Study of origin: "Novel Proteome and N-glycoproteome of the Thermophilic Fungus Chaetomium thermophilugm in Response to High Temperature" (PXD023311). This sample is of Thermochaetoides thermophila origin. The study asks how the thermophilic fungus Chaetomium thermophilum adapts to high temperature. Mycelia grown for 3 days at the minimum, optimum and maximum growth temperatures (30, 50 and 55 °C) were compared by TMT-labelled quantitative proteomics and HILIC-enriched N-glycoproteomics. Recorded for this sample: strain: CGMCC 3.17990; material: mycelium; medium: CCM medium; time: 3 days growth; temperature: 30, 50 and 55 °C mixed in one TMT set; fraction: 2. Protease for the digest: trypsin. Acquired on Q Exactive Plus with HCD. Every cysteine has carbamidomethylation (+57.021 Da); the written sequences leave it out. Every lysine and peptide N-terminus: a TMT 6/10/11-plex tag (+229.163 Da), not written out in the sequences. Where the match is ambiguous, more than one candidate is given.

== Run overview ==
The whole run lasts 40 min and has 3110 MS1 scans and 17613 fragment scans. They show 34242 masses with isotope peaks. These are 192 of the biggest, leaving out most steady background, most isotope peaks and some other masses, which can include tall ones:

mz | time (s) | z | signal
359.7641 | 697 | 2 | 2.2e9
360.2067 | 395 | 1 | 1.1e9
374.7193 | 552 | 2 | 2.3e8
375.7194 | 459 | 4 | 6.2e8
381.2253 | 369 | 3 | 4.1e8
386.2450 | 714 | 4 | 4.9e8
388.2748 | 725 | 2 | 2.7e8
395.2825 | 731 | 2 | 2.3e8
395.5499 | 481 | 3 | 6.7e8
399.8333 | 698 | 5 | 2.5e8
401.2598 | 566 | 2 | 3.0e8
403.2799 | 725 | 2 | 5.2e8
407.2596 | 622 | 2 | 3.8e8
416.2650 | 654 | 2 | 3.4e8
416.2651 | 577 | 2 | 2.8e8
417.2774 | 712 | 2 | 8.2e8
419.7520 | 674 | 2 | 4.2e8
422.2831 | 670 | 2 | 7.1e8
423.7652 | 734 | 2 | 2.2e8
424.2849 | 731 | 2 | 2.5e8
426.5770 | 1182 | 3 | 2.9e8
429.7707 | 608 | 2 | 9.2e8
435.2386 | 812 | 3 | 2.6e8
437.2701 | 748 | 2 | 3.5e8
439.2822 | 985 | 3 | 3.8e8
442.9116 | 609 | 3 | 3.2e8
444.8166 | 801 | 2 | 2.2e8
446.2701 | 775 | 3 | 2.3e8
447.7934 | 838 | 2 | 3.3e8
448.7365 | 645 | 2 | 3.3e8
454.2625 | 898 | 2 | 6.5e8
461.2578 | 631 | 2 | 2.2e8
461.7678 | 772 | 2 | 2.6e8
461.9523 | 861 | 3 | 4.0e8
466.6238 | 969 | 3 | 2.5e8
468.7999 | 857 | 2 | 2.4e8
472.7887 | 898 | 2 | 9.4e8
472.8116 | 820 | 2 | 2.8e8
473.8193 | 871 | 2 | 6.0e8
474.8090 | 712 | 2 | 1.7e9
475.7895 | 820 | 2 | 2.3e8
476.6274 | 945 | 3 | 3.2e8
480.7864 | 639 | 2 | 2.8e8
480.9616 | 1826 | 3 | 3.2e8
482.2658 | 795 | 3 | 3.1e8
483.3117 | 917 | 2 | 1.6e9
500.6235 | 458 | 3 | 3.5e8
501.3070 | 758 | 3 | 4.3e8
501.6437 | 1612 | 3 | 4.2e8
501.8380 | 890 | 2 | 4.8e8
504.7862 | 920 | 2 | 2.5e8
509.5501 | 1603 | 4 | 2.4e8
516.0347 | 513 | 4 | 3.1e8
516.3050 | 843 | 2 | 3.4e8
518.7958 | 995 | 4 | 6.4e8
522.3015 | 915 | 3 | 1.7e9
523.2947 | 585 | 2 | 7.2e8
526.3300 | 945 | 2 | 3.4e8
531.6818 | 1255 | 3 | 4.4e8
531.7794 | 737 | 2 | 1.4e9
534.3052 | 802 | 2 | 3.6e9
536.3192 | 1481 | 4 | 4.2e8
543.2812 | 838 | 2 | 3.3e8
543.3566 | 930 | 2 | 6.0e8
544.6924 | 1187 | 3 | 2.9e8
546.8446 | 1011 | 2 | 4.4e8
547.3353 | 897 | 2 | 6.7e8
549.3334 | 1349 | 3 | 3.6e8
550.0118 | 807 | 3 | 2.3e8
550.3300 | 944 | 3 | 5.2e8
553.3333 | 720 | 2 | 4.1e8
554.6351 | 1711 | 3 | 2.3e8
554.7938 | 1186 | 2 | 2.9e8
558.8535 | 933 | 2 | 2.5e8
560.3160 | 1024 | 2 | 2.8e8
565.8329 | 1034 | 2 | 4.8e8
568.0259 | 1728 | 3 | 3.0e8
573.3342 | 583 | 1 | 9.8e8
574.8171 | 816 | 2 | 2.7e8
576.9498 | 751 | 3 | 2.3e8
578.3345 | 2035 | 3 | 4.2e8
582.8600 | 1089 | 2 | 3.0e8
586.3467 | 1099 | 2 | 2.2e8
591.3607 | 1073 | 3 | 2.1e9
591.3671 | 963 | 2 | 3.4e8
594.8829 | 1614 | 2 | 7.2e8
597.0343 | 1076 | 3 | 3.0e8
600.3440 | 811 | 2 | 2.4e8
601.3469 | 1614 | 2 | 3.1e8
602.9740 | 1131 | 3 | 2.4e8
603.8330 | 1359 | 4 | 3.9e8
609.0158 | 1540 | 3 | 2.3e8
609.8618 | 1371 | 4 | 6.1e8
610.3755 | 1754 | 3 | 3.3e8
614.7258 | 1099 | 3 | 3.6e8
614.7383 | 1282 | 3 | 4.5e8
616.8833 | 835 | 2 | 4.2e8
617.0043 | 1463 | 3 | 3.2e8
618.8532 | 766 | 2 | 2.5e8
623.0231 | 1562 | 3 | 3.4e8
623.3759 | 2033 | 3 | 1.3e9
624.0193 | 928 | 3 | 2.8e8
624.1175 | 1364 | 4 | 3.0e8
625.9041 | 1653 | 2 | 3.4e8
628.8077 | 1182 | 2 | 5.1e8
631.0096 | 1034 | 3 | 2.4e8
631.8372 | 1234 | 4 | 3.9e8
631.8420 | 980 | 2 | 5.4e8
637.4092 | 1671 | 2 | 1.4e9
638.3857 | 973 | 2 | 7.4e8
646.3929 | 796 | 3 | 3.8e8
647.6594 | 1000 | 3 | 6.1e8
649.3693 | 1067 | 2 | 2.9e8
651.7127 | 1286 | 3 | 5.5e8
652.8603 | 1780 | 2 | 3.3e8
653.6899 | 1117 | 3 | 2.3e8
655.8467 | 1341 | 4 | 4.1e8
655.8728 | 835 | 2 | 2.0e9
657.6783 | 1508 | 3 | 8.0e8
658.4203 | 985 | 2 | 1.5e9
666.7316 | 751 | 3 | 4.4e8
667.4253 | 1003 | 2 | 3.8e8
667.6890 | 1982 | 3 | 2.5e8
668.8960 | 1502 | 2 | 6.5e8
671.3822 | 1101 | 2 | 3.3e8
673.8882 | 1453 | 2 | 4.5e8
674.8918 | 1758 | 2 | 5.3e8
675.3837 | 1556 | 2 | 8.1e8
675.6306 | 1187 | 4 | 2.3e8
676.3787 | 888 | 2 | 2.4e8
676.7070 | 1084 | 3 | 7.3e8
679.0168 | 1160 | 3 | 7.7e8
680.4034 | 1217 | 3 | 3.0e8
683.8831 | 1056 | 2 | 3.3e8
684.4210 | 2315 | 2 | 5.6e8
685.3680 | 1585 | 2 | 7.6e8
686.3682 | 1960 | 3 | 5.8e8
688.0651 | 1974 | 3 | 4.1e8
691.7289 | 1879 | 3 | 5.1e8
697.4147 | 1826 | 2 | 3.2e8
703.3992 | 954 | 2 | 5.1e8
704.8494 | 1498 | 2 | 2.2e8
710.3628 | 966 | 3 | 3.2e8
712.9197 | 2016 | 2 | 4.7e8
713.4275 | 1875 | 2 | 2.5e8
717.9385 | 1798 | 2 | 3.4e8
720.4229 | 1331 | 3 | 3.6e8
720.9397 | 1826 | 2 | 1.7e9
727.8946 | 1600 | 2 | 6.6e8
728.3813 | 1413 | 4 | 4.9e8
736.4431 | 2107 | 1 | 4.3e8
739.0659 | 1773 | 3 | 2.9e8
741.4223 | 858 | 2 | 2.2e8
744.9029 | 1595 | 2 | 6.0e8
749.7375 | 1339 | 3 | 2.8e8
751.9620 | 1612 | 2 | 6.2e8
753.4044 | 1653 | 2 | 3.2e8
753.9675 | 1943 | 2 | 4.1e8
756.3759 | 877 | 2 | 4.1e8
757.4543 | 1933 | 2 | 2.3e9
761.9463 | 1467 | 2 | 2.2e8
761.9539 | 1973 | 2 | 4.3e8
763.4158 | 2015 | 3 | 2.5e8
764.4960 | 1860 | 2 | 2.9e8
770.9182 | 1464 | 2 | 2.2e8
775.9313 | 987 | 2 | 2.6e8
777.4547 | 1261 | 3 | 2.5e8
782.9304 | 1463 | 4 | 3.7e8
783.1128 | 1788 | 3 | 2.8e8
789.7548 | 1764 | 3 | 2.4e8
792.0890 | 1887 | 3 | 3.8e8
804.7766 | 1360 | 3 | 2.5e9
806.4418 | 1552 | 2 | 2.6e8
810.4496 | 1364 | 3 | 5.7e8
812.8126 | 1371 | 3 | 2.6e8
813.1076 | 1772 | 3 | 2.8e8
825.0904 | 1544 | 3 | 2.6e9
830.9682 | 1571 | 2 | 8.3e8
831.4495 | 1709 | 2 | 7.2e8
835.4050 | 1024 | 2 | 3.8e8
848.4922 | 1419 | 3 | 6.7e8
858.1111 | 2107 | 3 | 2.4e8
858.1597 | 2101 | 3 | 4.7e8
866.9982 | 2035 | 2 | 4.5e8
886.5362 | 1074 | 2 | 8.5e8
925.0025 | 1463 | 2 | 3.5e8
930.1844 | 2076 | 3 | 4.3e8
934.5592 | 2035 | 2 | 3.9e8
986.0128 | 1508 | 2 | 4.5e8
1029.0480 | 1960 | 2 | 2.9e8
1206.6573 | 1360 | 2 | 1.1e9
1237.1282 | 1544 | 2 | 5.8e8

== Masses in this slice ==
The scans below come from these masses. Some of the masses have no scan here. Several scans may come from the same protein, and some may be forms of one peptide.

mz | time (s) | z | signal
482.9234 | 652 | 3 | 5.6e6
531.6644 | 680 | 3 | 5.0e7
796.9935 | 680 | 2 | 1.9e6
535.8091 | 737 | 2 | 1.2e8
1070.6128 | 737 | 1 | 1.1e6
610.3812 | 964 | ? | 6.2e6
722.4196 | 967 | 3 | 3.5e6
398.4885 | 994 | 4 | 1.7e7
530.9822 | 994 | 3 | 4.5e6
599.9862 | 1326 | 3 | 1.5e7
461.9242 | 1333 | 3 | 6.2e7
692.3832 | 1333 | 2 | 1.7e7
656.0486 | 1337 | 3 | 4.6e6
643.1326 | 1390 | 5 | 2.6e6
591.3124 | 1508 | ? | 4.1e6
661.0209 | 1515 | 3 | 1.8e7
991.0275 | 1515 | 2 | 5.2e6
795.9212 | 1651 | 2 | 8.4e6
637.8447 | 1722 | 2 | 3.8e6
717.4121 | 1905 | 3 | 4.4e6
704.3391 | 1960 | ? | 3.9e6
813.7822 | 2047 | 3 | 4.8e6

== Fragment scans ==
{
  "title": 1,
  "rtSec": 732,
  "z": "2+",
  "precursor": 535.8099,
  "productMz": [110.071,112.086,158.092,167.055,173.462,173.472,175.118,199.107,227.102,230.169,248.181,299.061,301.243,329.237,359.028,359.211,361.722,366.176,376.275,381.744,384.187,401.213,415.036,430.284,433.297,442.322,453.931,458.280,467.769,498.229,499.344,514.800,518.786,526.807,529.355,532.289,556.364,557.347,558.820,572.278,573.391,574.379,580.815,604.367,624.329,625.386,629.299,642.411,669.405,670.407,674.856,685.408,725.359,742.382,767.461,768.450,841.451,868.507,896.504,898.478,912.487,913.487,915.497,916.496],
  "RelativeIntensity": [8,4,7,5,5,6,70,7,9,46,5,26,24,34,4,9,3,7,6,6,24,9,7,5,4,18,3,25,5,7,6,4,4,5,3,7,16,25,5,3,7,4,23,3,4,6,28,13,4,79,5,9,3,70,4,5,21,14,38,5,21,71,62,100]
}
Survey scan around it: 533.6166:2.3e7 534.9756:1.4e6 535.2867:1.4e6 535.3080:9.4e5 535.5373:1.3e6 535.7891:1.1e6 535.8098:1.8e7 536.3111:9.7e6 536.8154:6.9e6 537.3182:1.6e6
ID: VLGGNPER - 0.99
Protein: Actin-related protein 2 (CTHT_0041870, G0SAD3, Chaetomium thermophilum)
Fragment ions:
mz,ion
112.09,immonium R-NH3
158.09,y(1)-NH3
175.12,y(1)
199.11,PE-CO internal
227.10,PE internal
230.17,intact tag
301.24,a(1)
329.24,b(1)
384.19,y(3)-NH3
401.21,y(3)
442.32,b(2)
498.23,y(4)-NH3
499.34,b(3)
526.81,parent-H2O 2+
556.36,b(4)
572.28,y(5)
629.30,y(6)
642.41,a(5)
670.41,b(5)
725.36,y(7)-NH3
742.38,y(7)
767.46,b(6)
868.51,a(7)
896.50,b(7)

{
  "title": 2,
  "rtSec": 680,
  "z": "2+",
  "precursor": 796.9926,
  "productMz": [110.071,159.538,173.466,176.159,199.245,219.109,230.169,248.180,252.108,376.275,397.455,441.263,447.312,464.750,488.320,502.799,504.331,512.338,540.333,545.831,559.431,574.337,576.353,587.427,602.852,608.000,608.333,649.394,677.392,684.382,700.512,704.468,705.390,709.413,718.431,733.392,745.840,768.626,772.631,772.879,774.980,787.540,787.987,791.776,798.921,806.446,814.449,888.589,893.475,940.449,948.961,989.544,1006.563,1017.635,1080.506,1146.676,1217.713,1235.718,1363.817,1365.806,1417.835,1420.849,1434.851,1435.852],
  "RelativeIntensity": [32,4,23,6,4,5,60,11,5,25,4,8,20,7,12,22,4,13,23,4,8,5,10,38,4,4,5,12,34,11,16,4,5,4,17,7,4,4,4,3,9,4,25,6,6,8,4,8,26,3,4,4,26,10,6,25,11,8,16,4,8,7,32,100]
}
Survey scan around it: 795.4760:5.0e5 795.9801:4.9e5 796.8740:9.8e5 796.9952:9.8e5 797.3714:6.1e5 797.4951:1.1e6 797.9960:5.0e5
ID: KISTEEAK - 0.99
Protein: Vacuolar protein sorting-associated protein 21-like protein (CTHT_0070620, G0SHN0, Chaetomium thermophilum)
Fragment ions:
mz,ion
230.17,intact tag
376.28,y(1)
447.31,y(2)
559.43,a(1)
576.35,y(3)
587.43,b(1)
700.51,b(2)
705.39,y(4)
787.54,b(3)
787.99,parent-H2O 2+
806.45,y(5)
888.59,b(4)
893.48,y(6)
989.54,y(7)-NH3
1006.56,y(7)
1017.64,b(5)
1146.68,b(6)
1217.71,b(7)

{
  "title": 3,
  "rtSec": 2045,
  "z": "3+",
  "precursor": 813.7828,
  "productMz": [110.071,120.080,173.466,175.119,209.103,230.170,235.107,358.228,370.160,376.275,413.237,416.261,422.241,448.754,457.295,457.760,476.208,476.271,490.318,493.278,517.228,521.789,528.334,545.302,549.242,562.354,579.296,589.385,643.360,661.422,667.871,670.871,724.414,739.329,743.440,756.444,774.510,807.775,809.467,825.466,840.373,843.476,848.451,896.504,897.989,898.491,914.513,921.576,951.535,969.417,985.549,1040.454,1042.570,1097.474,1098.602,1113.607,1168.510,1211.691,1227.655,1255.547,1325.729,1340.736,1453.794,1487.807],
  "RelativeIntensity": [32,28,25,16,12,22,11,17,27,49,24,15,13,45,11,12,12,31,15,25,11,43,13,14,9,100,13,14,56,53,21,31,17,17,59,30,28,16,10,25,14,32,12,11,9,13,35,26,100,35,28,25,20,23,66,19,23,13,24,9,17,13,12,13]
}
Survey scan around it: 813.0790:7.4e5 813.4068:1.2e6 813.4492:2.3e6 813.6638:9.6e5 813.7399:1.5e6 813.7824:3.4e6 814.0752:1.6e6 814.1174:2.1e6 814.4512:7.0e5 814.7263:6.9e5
ID: QVADLSAAGANLFHAVVELQR isolated at M+1 - 0.90
Protein: Uncharacterized protein (CTHT_0014170, G0S1M8, Chaetomium thermophilum)
Fragment ions:
mz,ion
110.07,immonium H
120.08,immonium F
175.12,y(1)
209.10,HA internal
230.17,intact tag
358.23,b(1)
416.26,y(3)
457.30,b(2)
476.27,y(8) 2+
528.33,b(3)
545.30,y(4)
643.36,b(4)
743.44,y(6)
756.44,b(5)
807.78,parent-NH3 3+
825.47,b(6)-H2O
843.48,b(6)
848.45,b(15) 2+
896.50,b(7)-H2O
897.99,b(16) 2+
898.49,y(17) 2+
914.51,b(7)
951.54,y(8)
985.55,b(8)
1042.57,b(9)
1098.60,y(9)
1113.61,b(10)
1211.69,y(10)
1227.66,b(11)
1325.73,y(11)
1340.74,b(12)
1453.79,y(13)
1487.81,b(13)

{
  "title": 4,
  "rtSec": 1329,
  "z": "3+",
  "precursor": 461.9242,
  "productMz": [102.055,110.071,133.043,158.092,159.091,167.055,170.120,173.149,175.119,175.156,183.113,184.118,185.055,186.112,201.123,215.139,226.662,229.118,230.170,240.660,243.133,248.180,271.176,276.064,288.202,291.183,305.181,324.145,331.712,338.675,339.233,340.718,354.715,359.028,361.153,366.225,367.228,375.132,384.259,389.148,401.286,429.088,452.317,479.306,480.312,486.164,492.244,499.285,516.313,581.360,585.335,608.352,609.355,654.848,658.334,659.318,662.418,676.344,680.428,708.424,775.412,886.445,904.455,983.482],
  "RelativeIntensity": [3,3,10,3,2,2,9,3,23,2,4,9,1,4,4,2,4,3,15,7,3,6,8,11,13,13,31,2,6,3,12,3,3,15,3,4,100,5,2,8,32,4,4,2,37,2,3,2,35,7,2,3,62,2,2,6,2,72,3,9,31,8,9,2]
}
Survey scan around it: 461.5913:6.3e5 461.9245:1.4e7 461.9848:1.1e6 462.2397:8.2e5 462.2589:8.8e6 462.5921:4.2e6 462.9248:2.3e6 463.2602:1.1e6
ID: HLEVCDILR - 0.99
Protein: Uncharacterized protein (CTHT_0024080, G0S549, Chaetomium thermophilum)
Fragment ions:
mz,ion
102.06,immonium E
110.07,immonium H
133.04,immonium C(cam)
158.09,y(1)-NH3
175.12,y(1)
184.12,b(1) 2+
201.12,EV-CO internal
215.14,LE-CO internal
229.12,EV internal
230.17,intact tag
240.66,b(2) 2+
243.13,LE internal
271.18,y(2)-NH3
276.06,CD internal
288.20,y(2)
305.18,b(3) 2+
338.68,y(5) 2+
339.23,a(1)
354.72,b(4) 2+
367.23,b(1)
375.13,VCD internal
384.26,y(3)-NH3
389.15,EVC internal
401.29,y(3)
452.32,a(2)
480.31,b(2)
492.24,b(6) 2+
499.29,y(4)-NH3
516.31,y(4)
581.36,a(3)
609.36,b(3)
658.33,y(5)-H2O
659.32,y(5)-NH3
676.34,y(5)
680.43,a(4)
708.42,b(4)
775.41,y(6)
886.45,y(7)-H2O
904.46,y(7)
983.48,b(6)

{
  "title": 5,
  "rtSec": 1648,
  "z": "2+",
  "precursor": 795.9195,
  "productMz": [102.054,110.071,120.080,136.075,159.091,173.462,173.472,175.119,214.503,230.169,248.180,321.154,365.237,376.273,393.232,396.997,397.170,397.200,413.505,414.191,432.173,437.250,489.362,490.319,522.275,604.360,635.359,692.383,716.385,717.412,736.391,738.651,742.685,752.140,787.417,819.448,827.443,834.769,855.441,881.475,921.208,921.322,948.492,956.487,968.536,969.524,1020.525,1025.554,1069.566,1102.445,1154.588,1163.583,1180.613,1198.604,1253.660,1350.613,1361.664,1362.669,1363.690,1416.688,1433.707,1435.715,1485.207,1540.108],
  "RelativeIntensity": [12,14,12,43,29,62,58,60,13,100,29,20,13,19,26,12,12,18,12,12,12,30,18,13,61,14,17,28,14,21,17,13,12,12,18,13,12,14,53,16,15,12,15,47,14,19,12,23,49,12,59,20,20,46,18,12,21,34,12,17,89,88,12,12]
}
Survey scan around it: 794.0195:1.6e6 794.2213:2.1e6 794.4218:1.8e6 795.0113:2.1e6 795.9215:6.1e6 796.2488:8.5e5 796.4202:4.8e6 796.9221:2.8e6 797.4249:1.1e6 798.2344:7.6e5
ID: YELGYIGEVYR - 0.99
Protein: Vacuolar protein sorting-associated protein 27 (CTHT_0044300, G0S926, Chaetomium thermophilum)
Fragment ions:
mz,ion
102.05,immonium E
136.08,immonium Y
175.12,y(1)
230.17,intact tag
321.15,y(2)-NH3
365.24,a(1)
393.23,b(1)
437.25,y(3)
522.28,b(2)
635.36,b(3)
692.38,b(4)
736.39,y(6)
827.44,a(5)
855.44,b(5)
956.49,y(8)
968.54,b(6)
1025.55,b(7)
1069.57,y(9)
1154.59,b(8)
1198.60,y(10)
1253.66,b(9)

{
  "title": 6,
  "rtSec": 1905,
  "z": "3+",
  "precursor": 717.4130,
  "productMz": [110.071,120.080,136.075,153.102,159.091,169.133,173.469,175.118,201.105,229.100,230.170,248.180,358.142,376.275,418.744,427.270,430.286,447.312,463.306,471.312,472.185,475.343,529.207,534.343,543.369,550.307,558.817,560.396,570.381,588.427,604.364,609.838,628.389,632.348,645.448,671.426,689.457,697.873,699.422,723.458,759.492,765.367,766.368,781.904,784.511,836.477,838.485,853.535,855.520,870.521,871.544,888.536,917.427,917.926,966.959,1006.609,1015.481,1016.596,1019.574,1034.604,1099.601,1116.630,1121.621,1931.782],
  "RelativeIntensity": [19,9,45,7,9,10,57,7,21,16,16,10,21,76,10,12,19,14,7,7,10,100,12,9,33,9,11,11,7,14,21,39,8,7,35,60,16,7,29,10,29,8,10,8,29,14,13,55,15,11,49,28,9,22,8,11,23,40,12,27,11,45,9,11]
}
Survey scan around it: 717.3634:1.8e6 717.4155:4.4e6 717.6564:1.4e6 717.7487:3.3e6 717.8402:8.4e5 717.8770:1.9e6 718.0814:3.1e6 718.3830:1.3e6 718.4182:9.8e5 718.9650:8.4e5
ID: SLLQISYPMENGIVK - 0.99
Protein: Actin-related protein 2 (CTHT_0041870, G0SAD3, Chaetomium thermophilum)
Fragment ions:
mz,ion
136.08,immonium Y
201.11,PM-CO internal
229.10,PM internal
230.17,intact tag
358.14,PME internal
376.28,y(1)
430.29,b(2)
472.19,PMEN internal
475.34,y(2)
529.21,PMENG internal
543.37,b(3)
550.31,y(8)-NH3 2+
558.82,y(8) 2+
588.43,y(3)
645.45,y(4)
671.43,b(4)
759.49,y(5)
784.51,b(5)
853.54,b(6)-H2O
870.52,y(6)-H2O
871.54,b(6)
888.54,y(6)
1006.61,a(7)
1016.60,b(7)-H2O
1019.57,y(7)
1034.60,b(7)
1099.60,y(8)-NH3
1116.63,y(8)

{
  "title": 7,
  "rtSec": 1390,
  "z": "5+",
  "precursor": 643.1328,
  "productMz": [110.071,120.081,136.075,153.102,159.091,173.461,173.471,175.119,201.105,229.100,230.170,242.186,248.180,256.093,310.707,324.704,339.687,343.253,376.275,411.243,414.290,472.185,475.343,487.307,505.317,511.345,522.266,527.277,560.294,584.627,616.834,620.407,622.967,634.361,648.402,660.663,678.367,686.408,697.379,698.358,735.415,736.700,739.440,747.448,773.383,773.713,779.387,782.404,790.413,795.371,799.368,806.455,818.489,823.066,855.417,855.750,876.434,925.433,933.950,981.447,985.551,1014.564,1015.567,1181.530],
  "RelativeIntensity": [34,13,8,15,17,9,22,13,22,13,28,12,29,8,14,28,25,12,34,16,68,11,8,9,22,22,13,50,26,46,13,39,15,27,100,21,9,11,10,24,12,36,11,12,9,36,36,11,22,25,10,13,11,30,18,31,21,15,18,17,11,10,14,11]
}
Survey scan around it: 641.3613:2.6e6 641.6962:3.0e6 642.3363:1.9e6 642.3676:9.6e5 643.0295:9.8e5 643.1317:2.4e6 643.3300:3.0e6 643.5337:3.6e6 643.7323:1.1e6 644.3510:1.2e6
ID: LAPHPMQDLIDGDGEGKWDRPYSR - 0.99
Protein: Glycine cleavage system P protein (CTHT_0010930, G0S0R1, Chaetomium thermophilum)
Fragment ions:
mz,ion
110.07,immonium H
136.08,immonium Y
159.09,immonium W
175.12,y(1)
201.11,PM-CO internal
229.10,PM internal
230.17,intact tag
324.70,b(4) 2+
339.69,y(5) 2+
343.25,b(1)
414.29,b(2)
472.19,PMQD internal
511.35,b(3)
522.27,y(4)
527.28,y(11) 3+
560.29,b(8) 2+
584.63,y(13) 3+
616.83,b(9) 2+
620.41,a(4)
622.97,y(14) 3+
648.40,b(4)
660.66,y(15) 3+
678.37,y(5)
697.38,y(9) 2+
698.36,y(16) 3+
736.70,y(17) 3+
779.39,y(18) 3+
790.41,y(11) 2+
823.07,y(19) 3+
855.42,y(20) 3+
855.75,y(20) 3+ 13C
876.43,y(13) 2+
925.43,y(14)-NH3 2+
933.95,y(14) 2+

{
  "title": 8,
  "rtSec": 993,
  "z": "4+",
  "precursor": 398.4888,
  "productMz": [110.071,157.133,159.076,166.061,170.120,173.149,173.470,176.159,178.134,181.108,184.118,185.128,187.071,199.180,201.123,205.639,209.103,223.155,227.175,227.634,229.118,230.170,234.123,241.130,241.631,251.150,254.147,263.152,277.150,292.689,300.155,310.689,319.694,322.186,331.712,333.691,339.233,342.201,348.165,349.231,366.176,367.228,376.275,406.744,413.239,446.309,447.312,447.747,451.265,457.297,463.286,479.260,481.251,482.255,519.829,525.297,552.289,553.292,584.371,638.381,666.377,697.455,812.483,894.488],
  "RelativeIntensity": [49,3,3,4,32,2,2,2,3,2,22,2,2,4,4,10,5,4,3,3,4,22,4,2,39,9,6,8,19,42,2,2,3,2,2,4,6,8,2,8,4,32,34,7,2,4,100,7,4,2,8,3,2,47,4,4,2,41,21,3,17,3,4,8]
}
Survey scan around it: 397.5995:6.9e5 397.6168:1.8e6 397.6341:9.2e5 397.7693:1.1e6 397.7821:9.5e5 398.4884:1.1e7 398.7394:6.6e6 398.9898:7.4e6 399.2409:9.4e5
ID: HDALLDLHAK - 0.99
Protein: Vacuolar protein sorting-associated protein 27 (CTHT_0044300, G0S926, Chaetomium thermophilum)
Fragment ions:
mz,ion
110.07,immonium H
157.13,AL-CO internal
159.08,DA-CO internal
181.11,HA-CO internal
184.12,b(1) 2+
185.13,AL internal
187.07,DA internal
199.18,LL-CO internal
201.12,LD-CO internal
209.10,HA internal
223.16,LH-CO internal
227.18,LL internal
229.12,LD internal
230.17,intact tag
241.63,b(2) 2+
251.15,LH internal
277.15,b(3) 2+
292.69,y(3) 2+
300.16,DAL internal
322.19,LHA internal
333.69,b(4) 2+
339.23,a(1)
342.20,LLD internal
349.23,y(4) 2+
366.18,DLH internal
367.23,b(1)
376.28,y(1)
406.74,y(5) 2+
413.24,DALL internal
447.31,y(2)
447.75,b(6) 2+
463.29,y(6) 2+
479.26,LDLH internal
482.26,b(2)
519.83,y(7) 2+
525.30,a(3)
553.29,b(3)
584.37,y(3)
638.38,a(4)
666.38,b(4)
697.46,y(4)
812.48,y(5)
894.49,b(6)

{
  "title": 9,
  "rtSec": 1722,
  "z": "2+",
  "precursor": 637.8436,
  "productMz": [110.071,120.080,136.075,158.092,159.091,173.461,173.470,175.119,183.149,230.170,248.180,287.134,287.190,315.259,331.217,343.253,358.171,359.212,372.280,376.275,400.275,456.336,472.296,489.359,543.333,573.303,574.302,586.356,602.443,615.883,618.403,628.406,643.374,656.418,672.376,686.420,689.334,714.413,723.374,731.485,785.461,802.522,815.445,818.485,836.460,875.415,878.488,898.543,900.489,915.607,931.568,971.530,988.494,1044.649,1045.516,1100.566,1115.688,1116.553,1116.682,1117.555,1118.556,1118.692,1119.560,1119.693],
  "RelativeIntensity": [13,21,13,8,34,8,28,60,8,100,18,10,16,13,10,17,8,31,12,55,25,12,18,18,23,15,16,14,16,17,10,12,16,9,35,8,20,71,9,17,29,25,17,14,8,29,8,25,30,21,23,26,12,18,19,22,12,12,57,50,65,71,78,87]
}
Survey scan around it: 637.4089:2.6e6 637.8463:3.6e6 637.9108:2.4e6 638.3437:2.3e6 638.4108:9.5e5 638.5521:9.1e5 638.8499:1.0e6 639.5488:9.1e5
ID: GLWGAWAER - 0.99
Protein: Putative cohesin complex protein (CTHT_0056640, G0SCB6, Chaetomium thermophilum)
Fragment ions:
mz,ion
158.09,y(1)-NH3
159.09,immonium W
175.12,y(1)
230.17,intact tag
287.13,y(2)-NH3
287.19,b(1)
358.17,y(3)-NH3
372.28,a(2)
400.28,b(2)
586.36,b(3)
643.37,b(4)
686.42,a(5)
689.33,y(6)
714.41,b(5)
875.42,y(7)
900.49,b(6)
971.53,b(7)
988.49,y(8)
1100.57,b(8)

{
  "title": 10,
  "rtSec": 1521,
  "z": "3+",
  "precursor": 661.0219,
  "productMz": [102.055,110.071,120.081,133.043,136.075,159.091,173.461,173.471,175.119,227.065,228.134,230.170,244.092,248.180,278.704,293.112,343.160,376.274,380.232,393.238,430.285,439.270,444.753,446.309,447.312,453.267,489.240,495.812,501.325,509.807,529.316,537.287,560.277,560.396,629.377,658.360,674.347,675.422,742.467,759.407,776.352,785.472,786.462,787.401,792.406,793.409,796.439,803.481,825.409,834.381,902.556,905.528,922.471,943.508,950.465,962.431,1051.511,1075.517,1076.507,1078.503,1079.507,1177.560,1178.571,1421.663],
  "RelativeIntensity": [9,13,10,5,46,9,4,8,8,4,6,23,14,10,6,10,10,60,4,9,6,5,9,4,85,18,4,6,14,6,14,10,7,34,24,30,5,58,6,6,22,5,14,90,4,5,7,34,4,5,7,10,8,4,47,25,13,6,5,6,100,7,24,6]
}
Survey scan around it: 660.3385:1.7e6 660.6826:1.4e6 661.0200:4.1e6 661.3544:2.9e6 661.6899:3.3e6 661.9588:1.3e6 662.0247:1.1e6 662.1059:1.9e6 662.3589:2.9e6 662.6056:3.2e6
ID: EGLEEYEVQDLAK - 0.99
Protein: Glycine cleavage system P protein (CTHT_0010930, G0S0R1, Chaetomium thermophilum)
Fragment ions:
mz,ion
102.06,immonium E
136.08,immonium Y
228.13,VQ internal
230.17,intact tag
244.09,QD internal
293.11,EY internal
343.16,VQD internal
376.27,y(1)
393.24,y(5)-H2O 2+
430.29,y(2)-NH3
447.31,y(2)
501.33,a(3)
529.32,b(3)
560.40,y(3)
658.36,b(4)
675.42,y(4)
759.41,a(5)
785.47,y(5)-H2O
787.40,b(5)
803.48,y(5)
902.56,y(6)
922.47,a(6)
950.47,b(6)
1051.51,a(7)
1079.51,b(7)
1178.57,b(8)
1421.66,b(10)

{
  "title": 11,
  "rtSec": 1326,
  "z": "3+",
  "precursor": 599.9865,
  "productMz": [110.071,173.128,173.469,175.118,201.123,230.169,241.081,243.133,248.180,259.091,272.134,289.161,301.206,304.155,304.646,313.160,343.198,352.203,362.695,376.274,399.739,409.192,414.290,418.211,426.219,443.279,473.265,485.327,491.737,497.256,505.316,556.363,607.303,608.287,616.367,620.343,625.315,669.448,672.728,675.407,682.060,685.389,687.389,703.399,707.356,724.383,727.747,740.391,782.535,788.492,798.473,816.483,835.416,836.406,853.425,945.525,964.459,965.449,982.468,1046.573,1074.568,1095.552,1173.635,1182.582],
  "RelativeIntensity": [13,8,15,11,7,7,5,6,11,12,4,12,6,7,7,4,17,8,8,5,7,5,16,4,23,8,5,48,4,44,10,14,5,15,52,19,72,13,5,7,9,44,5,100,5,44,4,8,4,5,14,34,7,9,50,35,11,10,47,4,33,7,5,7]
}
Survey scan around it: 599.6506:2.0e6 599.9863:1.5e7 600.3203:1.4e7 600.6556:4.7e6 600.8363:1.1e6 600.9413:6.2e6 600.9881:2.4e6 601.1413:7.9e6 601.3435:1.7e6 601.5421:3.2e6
ID: ALAMSLEEVQAHNR - 0.99
Protein: Vacuolar protein sorting-associated protein 27 (CTHT_0044300, G0S926, Chaetomium thermophilum)
Fragment ions:
mz,ion
110.07,immonium H
173.13,SL-CO internal
175.12,y(1)
201.12,SL internal
230.17,intact tag
241.08,EE-H2O internal
243.13,LE internal
259.09,EE internal
272.13,y(2)-NH3
289.16,y(2)
301.21,b(1)
304.65,y(5)-NH3 2+
313.16,y(5) 2+
362.70,y(6) 2+
409.19,y(3)-NH3
414.29,b(2)
418.21,y(7)-H2O 2+
426.22,y(3)
485.33,b(3)
491.74,y(8) 2+
497.26,y(4)
608.29,y(5)-NH3
616.37,b(4)
625.32,y(5)
675.41,a(5)
685.39,b(5)-H2O
703.40,b(5)
707.36,y(6)-NH3
724.38,y(6)
788.49,a(6)
798.47,b(6)-H2O
816.48,b(6)
835.42,y(7)-H2O
836.41,y(7)-NH3
853.43,y(7)
945.53,b(7)
964.46,y(8)-H2O
965.45,y(8)-NH3
982.47,y(8)
1046.57,a(8)
1074.57,b(8)
1095.55,y(9)
1173.64,b(9)
1182.58,y(10)

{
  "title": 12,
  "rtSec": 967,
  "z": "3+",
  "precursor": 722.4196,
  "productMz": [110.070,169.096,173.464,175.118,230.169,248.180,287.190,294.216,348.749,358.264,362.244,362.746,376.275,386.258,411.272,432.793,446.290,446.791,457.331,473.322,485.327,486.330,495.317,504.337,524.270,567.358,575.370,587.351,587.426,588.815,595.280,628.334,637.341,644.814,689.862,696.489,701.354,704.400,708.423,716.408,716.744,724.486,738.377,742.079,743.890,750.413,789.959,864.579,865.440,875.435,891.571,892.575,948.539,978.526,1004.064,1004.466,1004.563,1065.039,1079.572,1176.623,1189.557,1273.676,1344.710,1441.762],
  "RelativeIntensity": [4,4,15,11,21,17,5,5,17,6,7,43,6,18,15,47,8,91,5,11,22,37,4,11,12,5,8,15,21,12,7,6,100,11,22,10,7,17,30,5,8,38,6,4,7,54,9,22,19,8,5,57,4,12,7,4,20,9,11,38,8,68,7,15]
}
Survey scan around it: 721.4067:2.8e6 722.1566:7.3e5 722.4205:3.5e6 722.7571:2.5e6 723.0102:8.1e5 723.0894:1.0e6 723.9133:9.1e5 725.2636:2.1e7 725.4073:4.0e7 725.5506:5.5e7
ID: KHPAPPTIDYPLTTR - 0.99
Protein: Uncharacterized protein (CTHT_0013550, G0S1G8, Chaetomium thermophilum)
Fragment ions:
mz,ion
110.07,immonium H
169.10,PA internal
175.12,y(1)
230.17,intact tag
294.22,b(1) 2+
362.75,b(2) 2+
411.27,b(3) 2+
446.79,b(4) 2+
495.32,b(5) 2+
524.27,PPTID internal
587.35,y(5)
587.43,b(1)
588.82,y(10) 2+
628.33,y(11)-H2O 2+
637.34,y(11) 2+
696.49,a(2)
708.42,b(9) 2+
716.74,parent-NH3 3+
724.49,b(2)
750.41,y(6)
789.96,b(10) 2+
864.58,a(4)
865.44,y(7)
892.58,b(4)
978.53,y(8)
1079.57,y(9)
1176.62,y(10)
1273.68,y(11)
1344.71,y(12)
1441.76,y(13)

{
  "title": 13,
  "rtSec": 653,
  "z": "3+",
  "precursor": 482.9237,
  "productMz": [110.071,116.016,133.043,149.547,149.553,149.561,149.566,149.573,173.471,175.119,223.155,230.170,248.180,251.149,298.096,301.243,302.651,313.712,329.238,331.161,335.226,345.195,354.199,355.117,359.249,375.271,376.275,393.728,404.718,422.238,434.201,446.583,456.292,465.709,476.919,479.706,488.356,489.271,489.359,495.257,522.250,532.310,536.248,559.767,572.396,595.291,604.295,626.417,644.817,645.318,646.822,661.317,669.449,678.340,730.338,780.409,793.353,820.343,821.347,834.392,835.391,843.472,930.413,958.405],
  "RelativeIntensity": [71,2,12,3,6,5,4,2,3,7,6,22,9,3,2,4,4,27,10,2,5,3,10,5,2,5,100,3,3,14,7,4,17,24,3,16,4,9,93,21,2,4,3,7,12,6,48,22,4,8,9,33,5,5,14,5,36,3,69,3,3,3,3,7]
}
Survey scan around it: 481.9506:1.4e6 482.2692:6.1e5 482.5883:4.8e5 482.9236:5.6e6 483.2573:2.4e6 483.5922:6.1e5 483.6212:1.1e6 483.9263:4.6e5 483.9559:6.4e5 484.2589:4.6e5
ID: VCDGCHIK - 0.99
Protein: Vacuolar protein sorting-associated protein 27 (CTHT_0044300, G0S926, Chaetomium thermophilum)
Fragment ions:
mz,ion
110.07,immonium H
133.04,immonium C(cam)
223.16,HI-CO internal
230.17,intact tag
251.15,HI internal
298.10,CH internal
301.24,a(1)
313.71,y(3) 2+
329.24,b(1)
355.12,GCH internal
359.25,y(1)-NH3
376.28,y(1)
393.73,y(4) 2+
422.24,y(5) 2+
476.92,parent-H2O 3+
479.71,b(6) 2+
489.27,b(2)
489.36,y(2)
536.25,b(7) 2+
559.77,y(7) 2+
604.30,b(3)
626.42,y(3)
661.32,b(4)
793.35,a(5)
821.35,b(5)
843.47,y(5)
930.41,a(6)
958.41,b(6)

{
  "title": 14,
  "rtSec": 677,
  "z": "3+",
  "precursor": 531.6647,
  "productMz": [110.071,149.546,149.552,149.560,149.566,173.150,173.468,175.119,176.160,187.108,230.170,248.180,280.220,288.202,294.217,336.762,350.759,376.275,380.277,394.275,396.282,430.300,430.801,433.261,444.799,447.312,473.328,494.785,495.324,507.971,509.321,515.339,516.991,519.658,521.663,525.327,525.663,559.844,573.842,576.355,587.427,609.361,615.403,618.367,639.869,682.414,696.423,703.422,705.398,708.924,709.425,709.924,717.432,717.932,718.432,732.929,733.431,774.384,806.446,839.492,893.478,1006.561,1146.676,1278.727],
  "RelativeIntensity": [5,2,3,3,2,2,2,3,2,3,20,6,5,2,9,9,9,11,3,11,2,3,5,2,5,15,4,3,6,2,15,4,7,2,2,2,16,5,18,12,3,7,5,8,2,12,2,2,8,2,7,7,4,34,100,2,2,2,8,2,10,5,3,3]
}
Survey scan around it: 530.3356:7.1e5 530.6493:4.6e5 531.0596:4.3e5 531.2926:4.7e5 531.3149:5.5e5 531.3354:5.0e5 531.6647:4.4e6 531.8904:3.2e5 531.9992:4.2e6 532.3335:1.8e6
The same neutral mass as scan 2, at another charge and at about the same time. Recurring here: scan 2's b(6), y(1), y(2), y(3), y(4), y(5), y(6) and y(7).
ID: KISTEEAK - 0.99
Protein: Vacuolar protein sorting-associated protein 21-like protein (CTHT_0070620, G0SHN0, Chaetomium thermophilum)
Fragment ions:
mz,ion
230.17,intact tag
294.22,b(1) 2+
350.76,b(2) 2+
376.28,y(1)
394.28,b(3) 2+
444.80,b(4) 2+
447.31,y(2)
509.32,b(5) 2+
525.66,parent-H2O 3+
573.84,b(6) 2+
576.36,y(3)
587.43,b(1)
609.36,b(7) 2+
705.40,y(4)
806.45,y(5)
893.48,y(6)
1006.56,y(7)
1146.68,b(6)

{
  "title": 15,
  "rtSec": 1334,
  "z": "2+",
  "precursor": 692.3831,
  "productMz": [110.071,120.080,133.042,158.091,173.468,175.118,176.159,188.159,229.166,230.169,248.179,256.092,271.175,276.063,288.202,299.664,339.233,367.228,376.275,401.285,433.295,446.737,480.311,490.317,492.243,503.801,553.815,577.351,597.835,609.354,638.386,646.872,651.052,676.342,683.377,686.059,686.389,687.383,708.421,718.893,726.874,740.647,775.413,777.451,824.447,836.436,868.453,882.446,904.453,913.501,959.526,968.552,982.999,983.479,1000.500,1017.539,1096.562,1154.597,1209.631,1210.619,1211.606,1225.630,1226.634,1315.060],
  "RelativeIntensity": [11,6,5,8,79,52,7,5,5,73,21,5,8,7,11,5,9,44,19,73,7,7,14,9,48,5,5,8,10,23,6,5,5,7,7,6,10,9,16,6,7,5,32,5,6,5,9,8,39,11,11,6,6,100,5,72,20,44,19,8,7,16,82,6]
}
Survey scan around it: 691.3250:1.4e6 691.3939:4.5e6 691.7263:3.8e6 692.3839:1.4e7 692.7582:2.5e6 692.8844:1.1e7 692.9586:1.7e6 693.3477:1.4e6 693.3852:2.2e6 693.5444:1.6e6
Same neutral mass as scan 4, in a different charge state and at about the same time. Recurring here: scan 4's b(6), b(6) 2+, y(1), y(2), y(3), y(5), y(6) and y(7).
ID: HLEVCDILR - 0.99
Protein: Uncharacterized protein (CTHT_0024080, G0S549, Chaetomium thermophilum)
Fragment ions:
mz,ion
110.07,immonium H
133.04,immonium C(cam)
158.09,y(1)-NH3
175.12,y(1)
230.17,intact tag
271.18,y(2)-NH3
276.06,CD internal
288.20,y(2)
339.23,a(1)
367.23,b(1)
401.29,y(3)
480.31,b(2)
492.24,b(6) 2+
609.35,b(3)
676.34,y(5)
683.38,parent-H2O 2+
708.42,b(4)
775.41,y(6)
868.45,b(5)
904.45,y(7)
983.48,b(6)
1017.54,y(8)
1096.56,b(7)

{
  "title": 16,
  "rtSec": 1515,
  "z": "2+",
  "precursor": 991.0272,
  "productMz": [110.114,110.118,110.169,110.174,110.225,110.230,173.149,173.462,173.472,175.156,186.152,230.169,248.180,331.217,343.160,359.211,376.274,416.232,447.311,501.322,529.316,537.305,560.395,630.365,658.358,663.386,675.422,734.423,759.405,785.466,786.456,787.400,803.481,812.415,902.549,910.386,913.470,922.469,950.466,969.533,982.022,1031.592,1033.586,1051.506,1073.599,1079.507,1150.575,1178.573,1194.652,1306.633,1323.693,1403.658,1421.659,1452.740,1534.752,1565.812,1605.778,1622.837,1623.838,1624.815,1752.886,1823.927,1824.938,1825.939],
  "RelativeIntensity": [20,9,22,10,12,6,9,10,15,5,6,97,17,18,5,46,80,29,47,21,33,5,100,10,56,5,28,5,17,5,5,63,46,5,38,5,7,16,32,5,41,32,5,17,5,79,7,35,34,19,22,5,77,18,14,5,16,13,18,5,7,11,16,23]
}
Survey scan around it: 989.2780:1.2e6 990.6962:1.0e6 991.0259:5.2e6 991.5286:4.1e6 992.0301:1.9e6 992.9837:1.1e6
The same neutral mass as scan 10, in a different charge state and at about the same time. Shared peaks include scan 10's b(8), b(10), y(1), y(2), y(3), y(4), y(5) and y(6).
ID: EGLEEYEVQDLAK - 0.99
Protein: Glycine cleavage system P protein (CTHT_0010930, G0S0R1, Chaetomium thermophilum)
Fragment ions:
mz,ion
230.17,intact tag
331.22,a(1)
343.16,VQD internal
359.21,b(1)
376.27,y(1)
416.23,b(2)
447.31,y(2)
501.32,a(3)
529.32,b(3)
560.40,y(3)
630.37,a(4)
658.36,b(4)
675.42,y(4)
759.41,a(5)
785.47,y(5)-H2O
786.46,y(5)-NH3
787.40,b(5)
803.48,y(5)
902.55,y(6)
922.47,a(6)
950.47,b(6)
982.02,parent-H2O 2+
1031.59,y(7)
1051.51,a(7)
1079.51,b(7)
1150.58,a(8)
1178.57,b(8)
1194.65,y(8)
1306.63,b(9)
1323.69,y(9)
1403.66,b(10)-H2O
1421.66,b(10)
1452.74,y(10)
1534.75,b(11)
1565.81,y(11)
1605.78,b(12)
1622.84,y(12)
1623.84,y(12) 13C

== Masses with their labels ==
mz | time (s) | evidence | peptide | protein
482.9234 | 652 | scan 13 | VCDGCHIK | Vacuolar protein sorting-associated protein 27 (G0S926)
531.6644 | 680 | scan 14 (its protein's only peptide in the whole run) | KISTEEAK | Vacuolar protein sorting-associated protein 21-like protein (G0SHN0) (rests on one peptide)
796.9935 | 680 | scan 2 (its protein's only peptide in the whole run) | KISTEEAK | Vacuolar protein sorting-associated protein 21-like protein (G0SHN0) (rests on one peptide)
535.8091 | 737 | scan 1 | VLGGNPER | Actin-related protein 2 (G0SAD3)
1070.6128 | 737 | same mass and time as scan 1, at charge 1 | VLGGNPER | Actin-related protein 2 (G0SAD3)
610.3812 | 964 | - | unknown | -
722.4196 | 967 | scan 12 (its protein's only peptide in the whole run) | KHPAPPTIDYPLTTR | Uncharacterized protein (G0S1G8) (rests on one peptide)
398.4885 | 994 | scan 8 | HDALLDLHAK | Vacuolar protein sorting-associated protein 27 (G0S926)
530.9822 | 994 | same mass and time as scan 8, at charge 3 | HDALLDLHAK | Vacuolar protein sorting-associated protein 27 (G0S926)
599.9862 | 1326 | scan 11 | ALAMSLEEVQAHNR | Vacuolar protein sorting-associated protein 27 (G0S926)
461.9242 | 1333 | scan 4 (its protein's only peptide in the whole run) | HLEVCDILR | Uncharacterized protein (G0S549) (rests on one peptide)
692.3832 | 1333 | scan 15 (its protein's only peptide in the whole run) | HLEVCDILR | Uncharacterized protein (G0S549) (rests on one peptide)
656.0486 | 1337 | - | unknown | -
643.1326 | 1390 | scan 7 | LAPHPMQDLIDGDGEGKWDRPYSR | Glycine cleavage system P protein (G0S0R1)
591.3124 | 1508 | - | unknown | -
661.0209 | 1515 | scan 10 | EGLEEYEVQDLAK | Glycine cleavage system P protein (G0S0R1)
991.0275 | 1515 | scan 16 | EGLEEYEVQDLAK | Glycine cleavage system P protein (G0S0R1)
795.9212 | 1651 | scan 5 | YELGYIGEVYR | Vacuolar protein sorting-associated protein 27 (G0S926)
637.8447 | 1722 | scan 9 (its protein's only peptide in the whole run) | GLWGAWAER | Putative cohesin complex protein (G0SCB6) (rests on one peptide)
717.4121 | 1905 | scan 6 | SLLQISYPMENGIVK | Actin-related protein 2 (G0SAD3)
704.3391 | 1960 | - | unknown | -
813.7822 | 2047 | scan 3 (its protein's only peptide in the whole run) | QVADLSAAGANLFHAVVELQR isolated at M+1 | Uncharacterized protein (G0S1M8) (rests on one peptide)

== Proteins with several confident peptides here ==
- Scans 1 and 6: 2 peptides of Actin-related protein 2 (CTHT_0041870, G0SAD3, Chaetomium thermophilum). These scans cover residues 65-79 and 327-334 of its 390 residues.
- Scans 5, 8, 11 and 13: 4 peptides of Vacuolar protein sorting-associated protein 27 (CTHT_0044300, G0S926, Chaetomium thermophilum). These scans cover residues 130-140, 219-226, 274-287 and 423-432 of its 755 residues.
- Scans 7, 10 and 16: 2 peptides of Glycine cleavage system P protein (CTHT_0010930, G0S0R1, Chaetomium thermophilum). These scans cover residues 141-153 and 1012-1035 of its 1079 residues.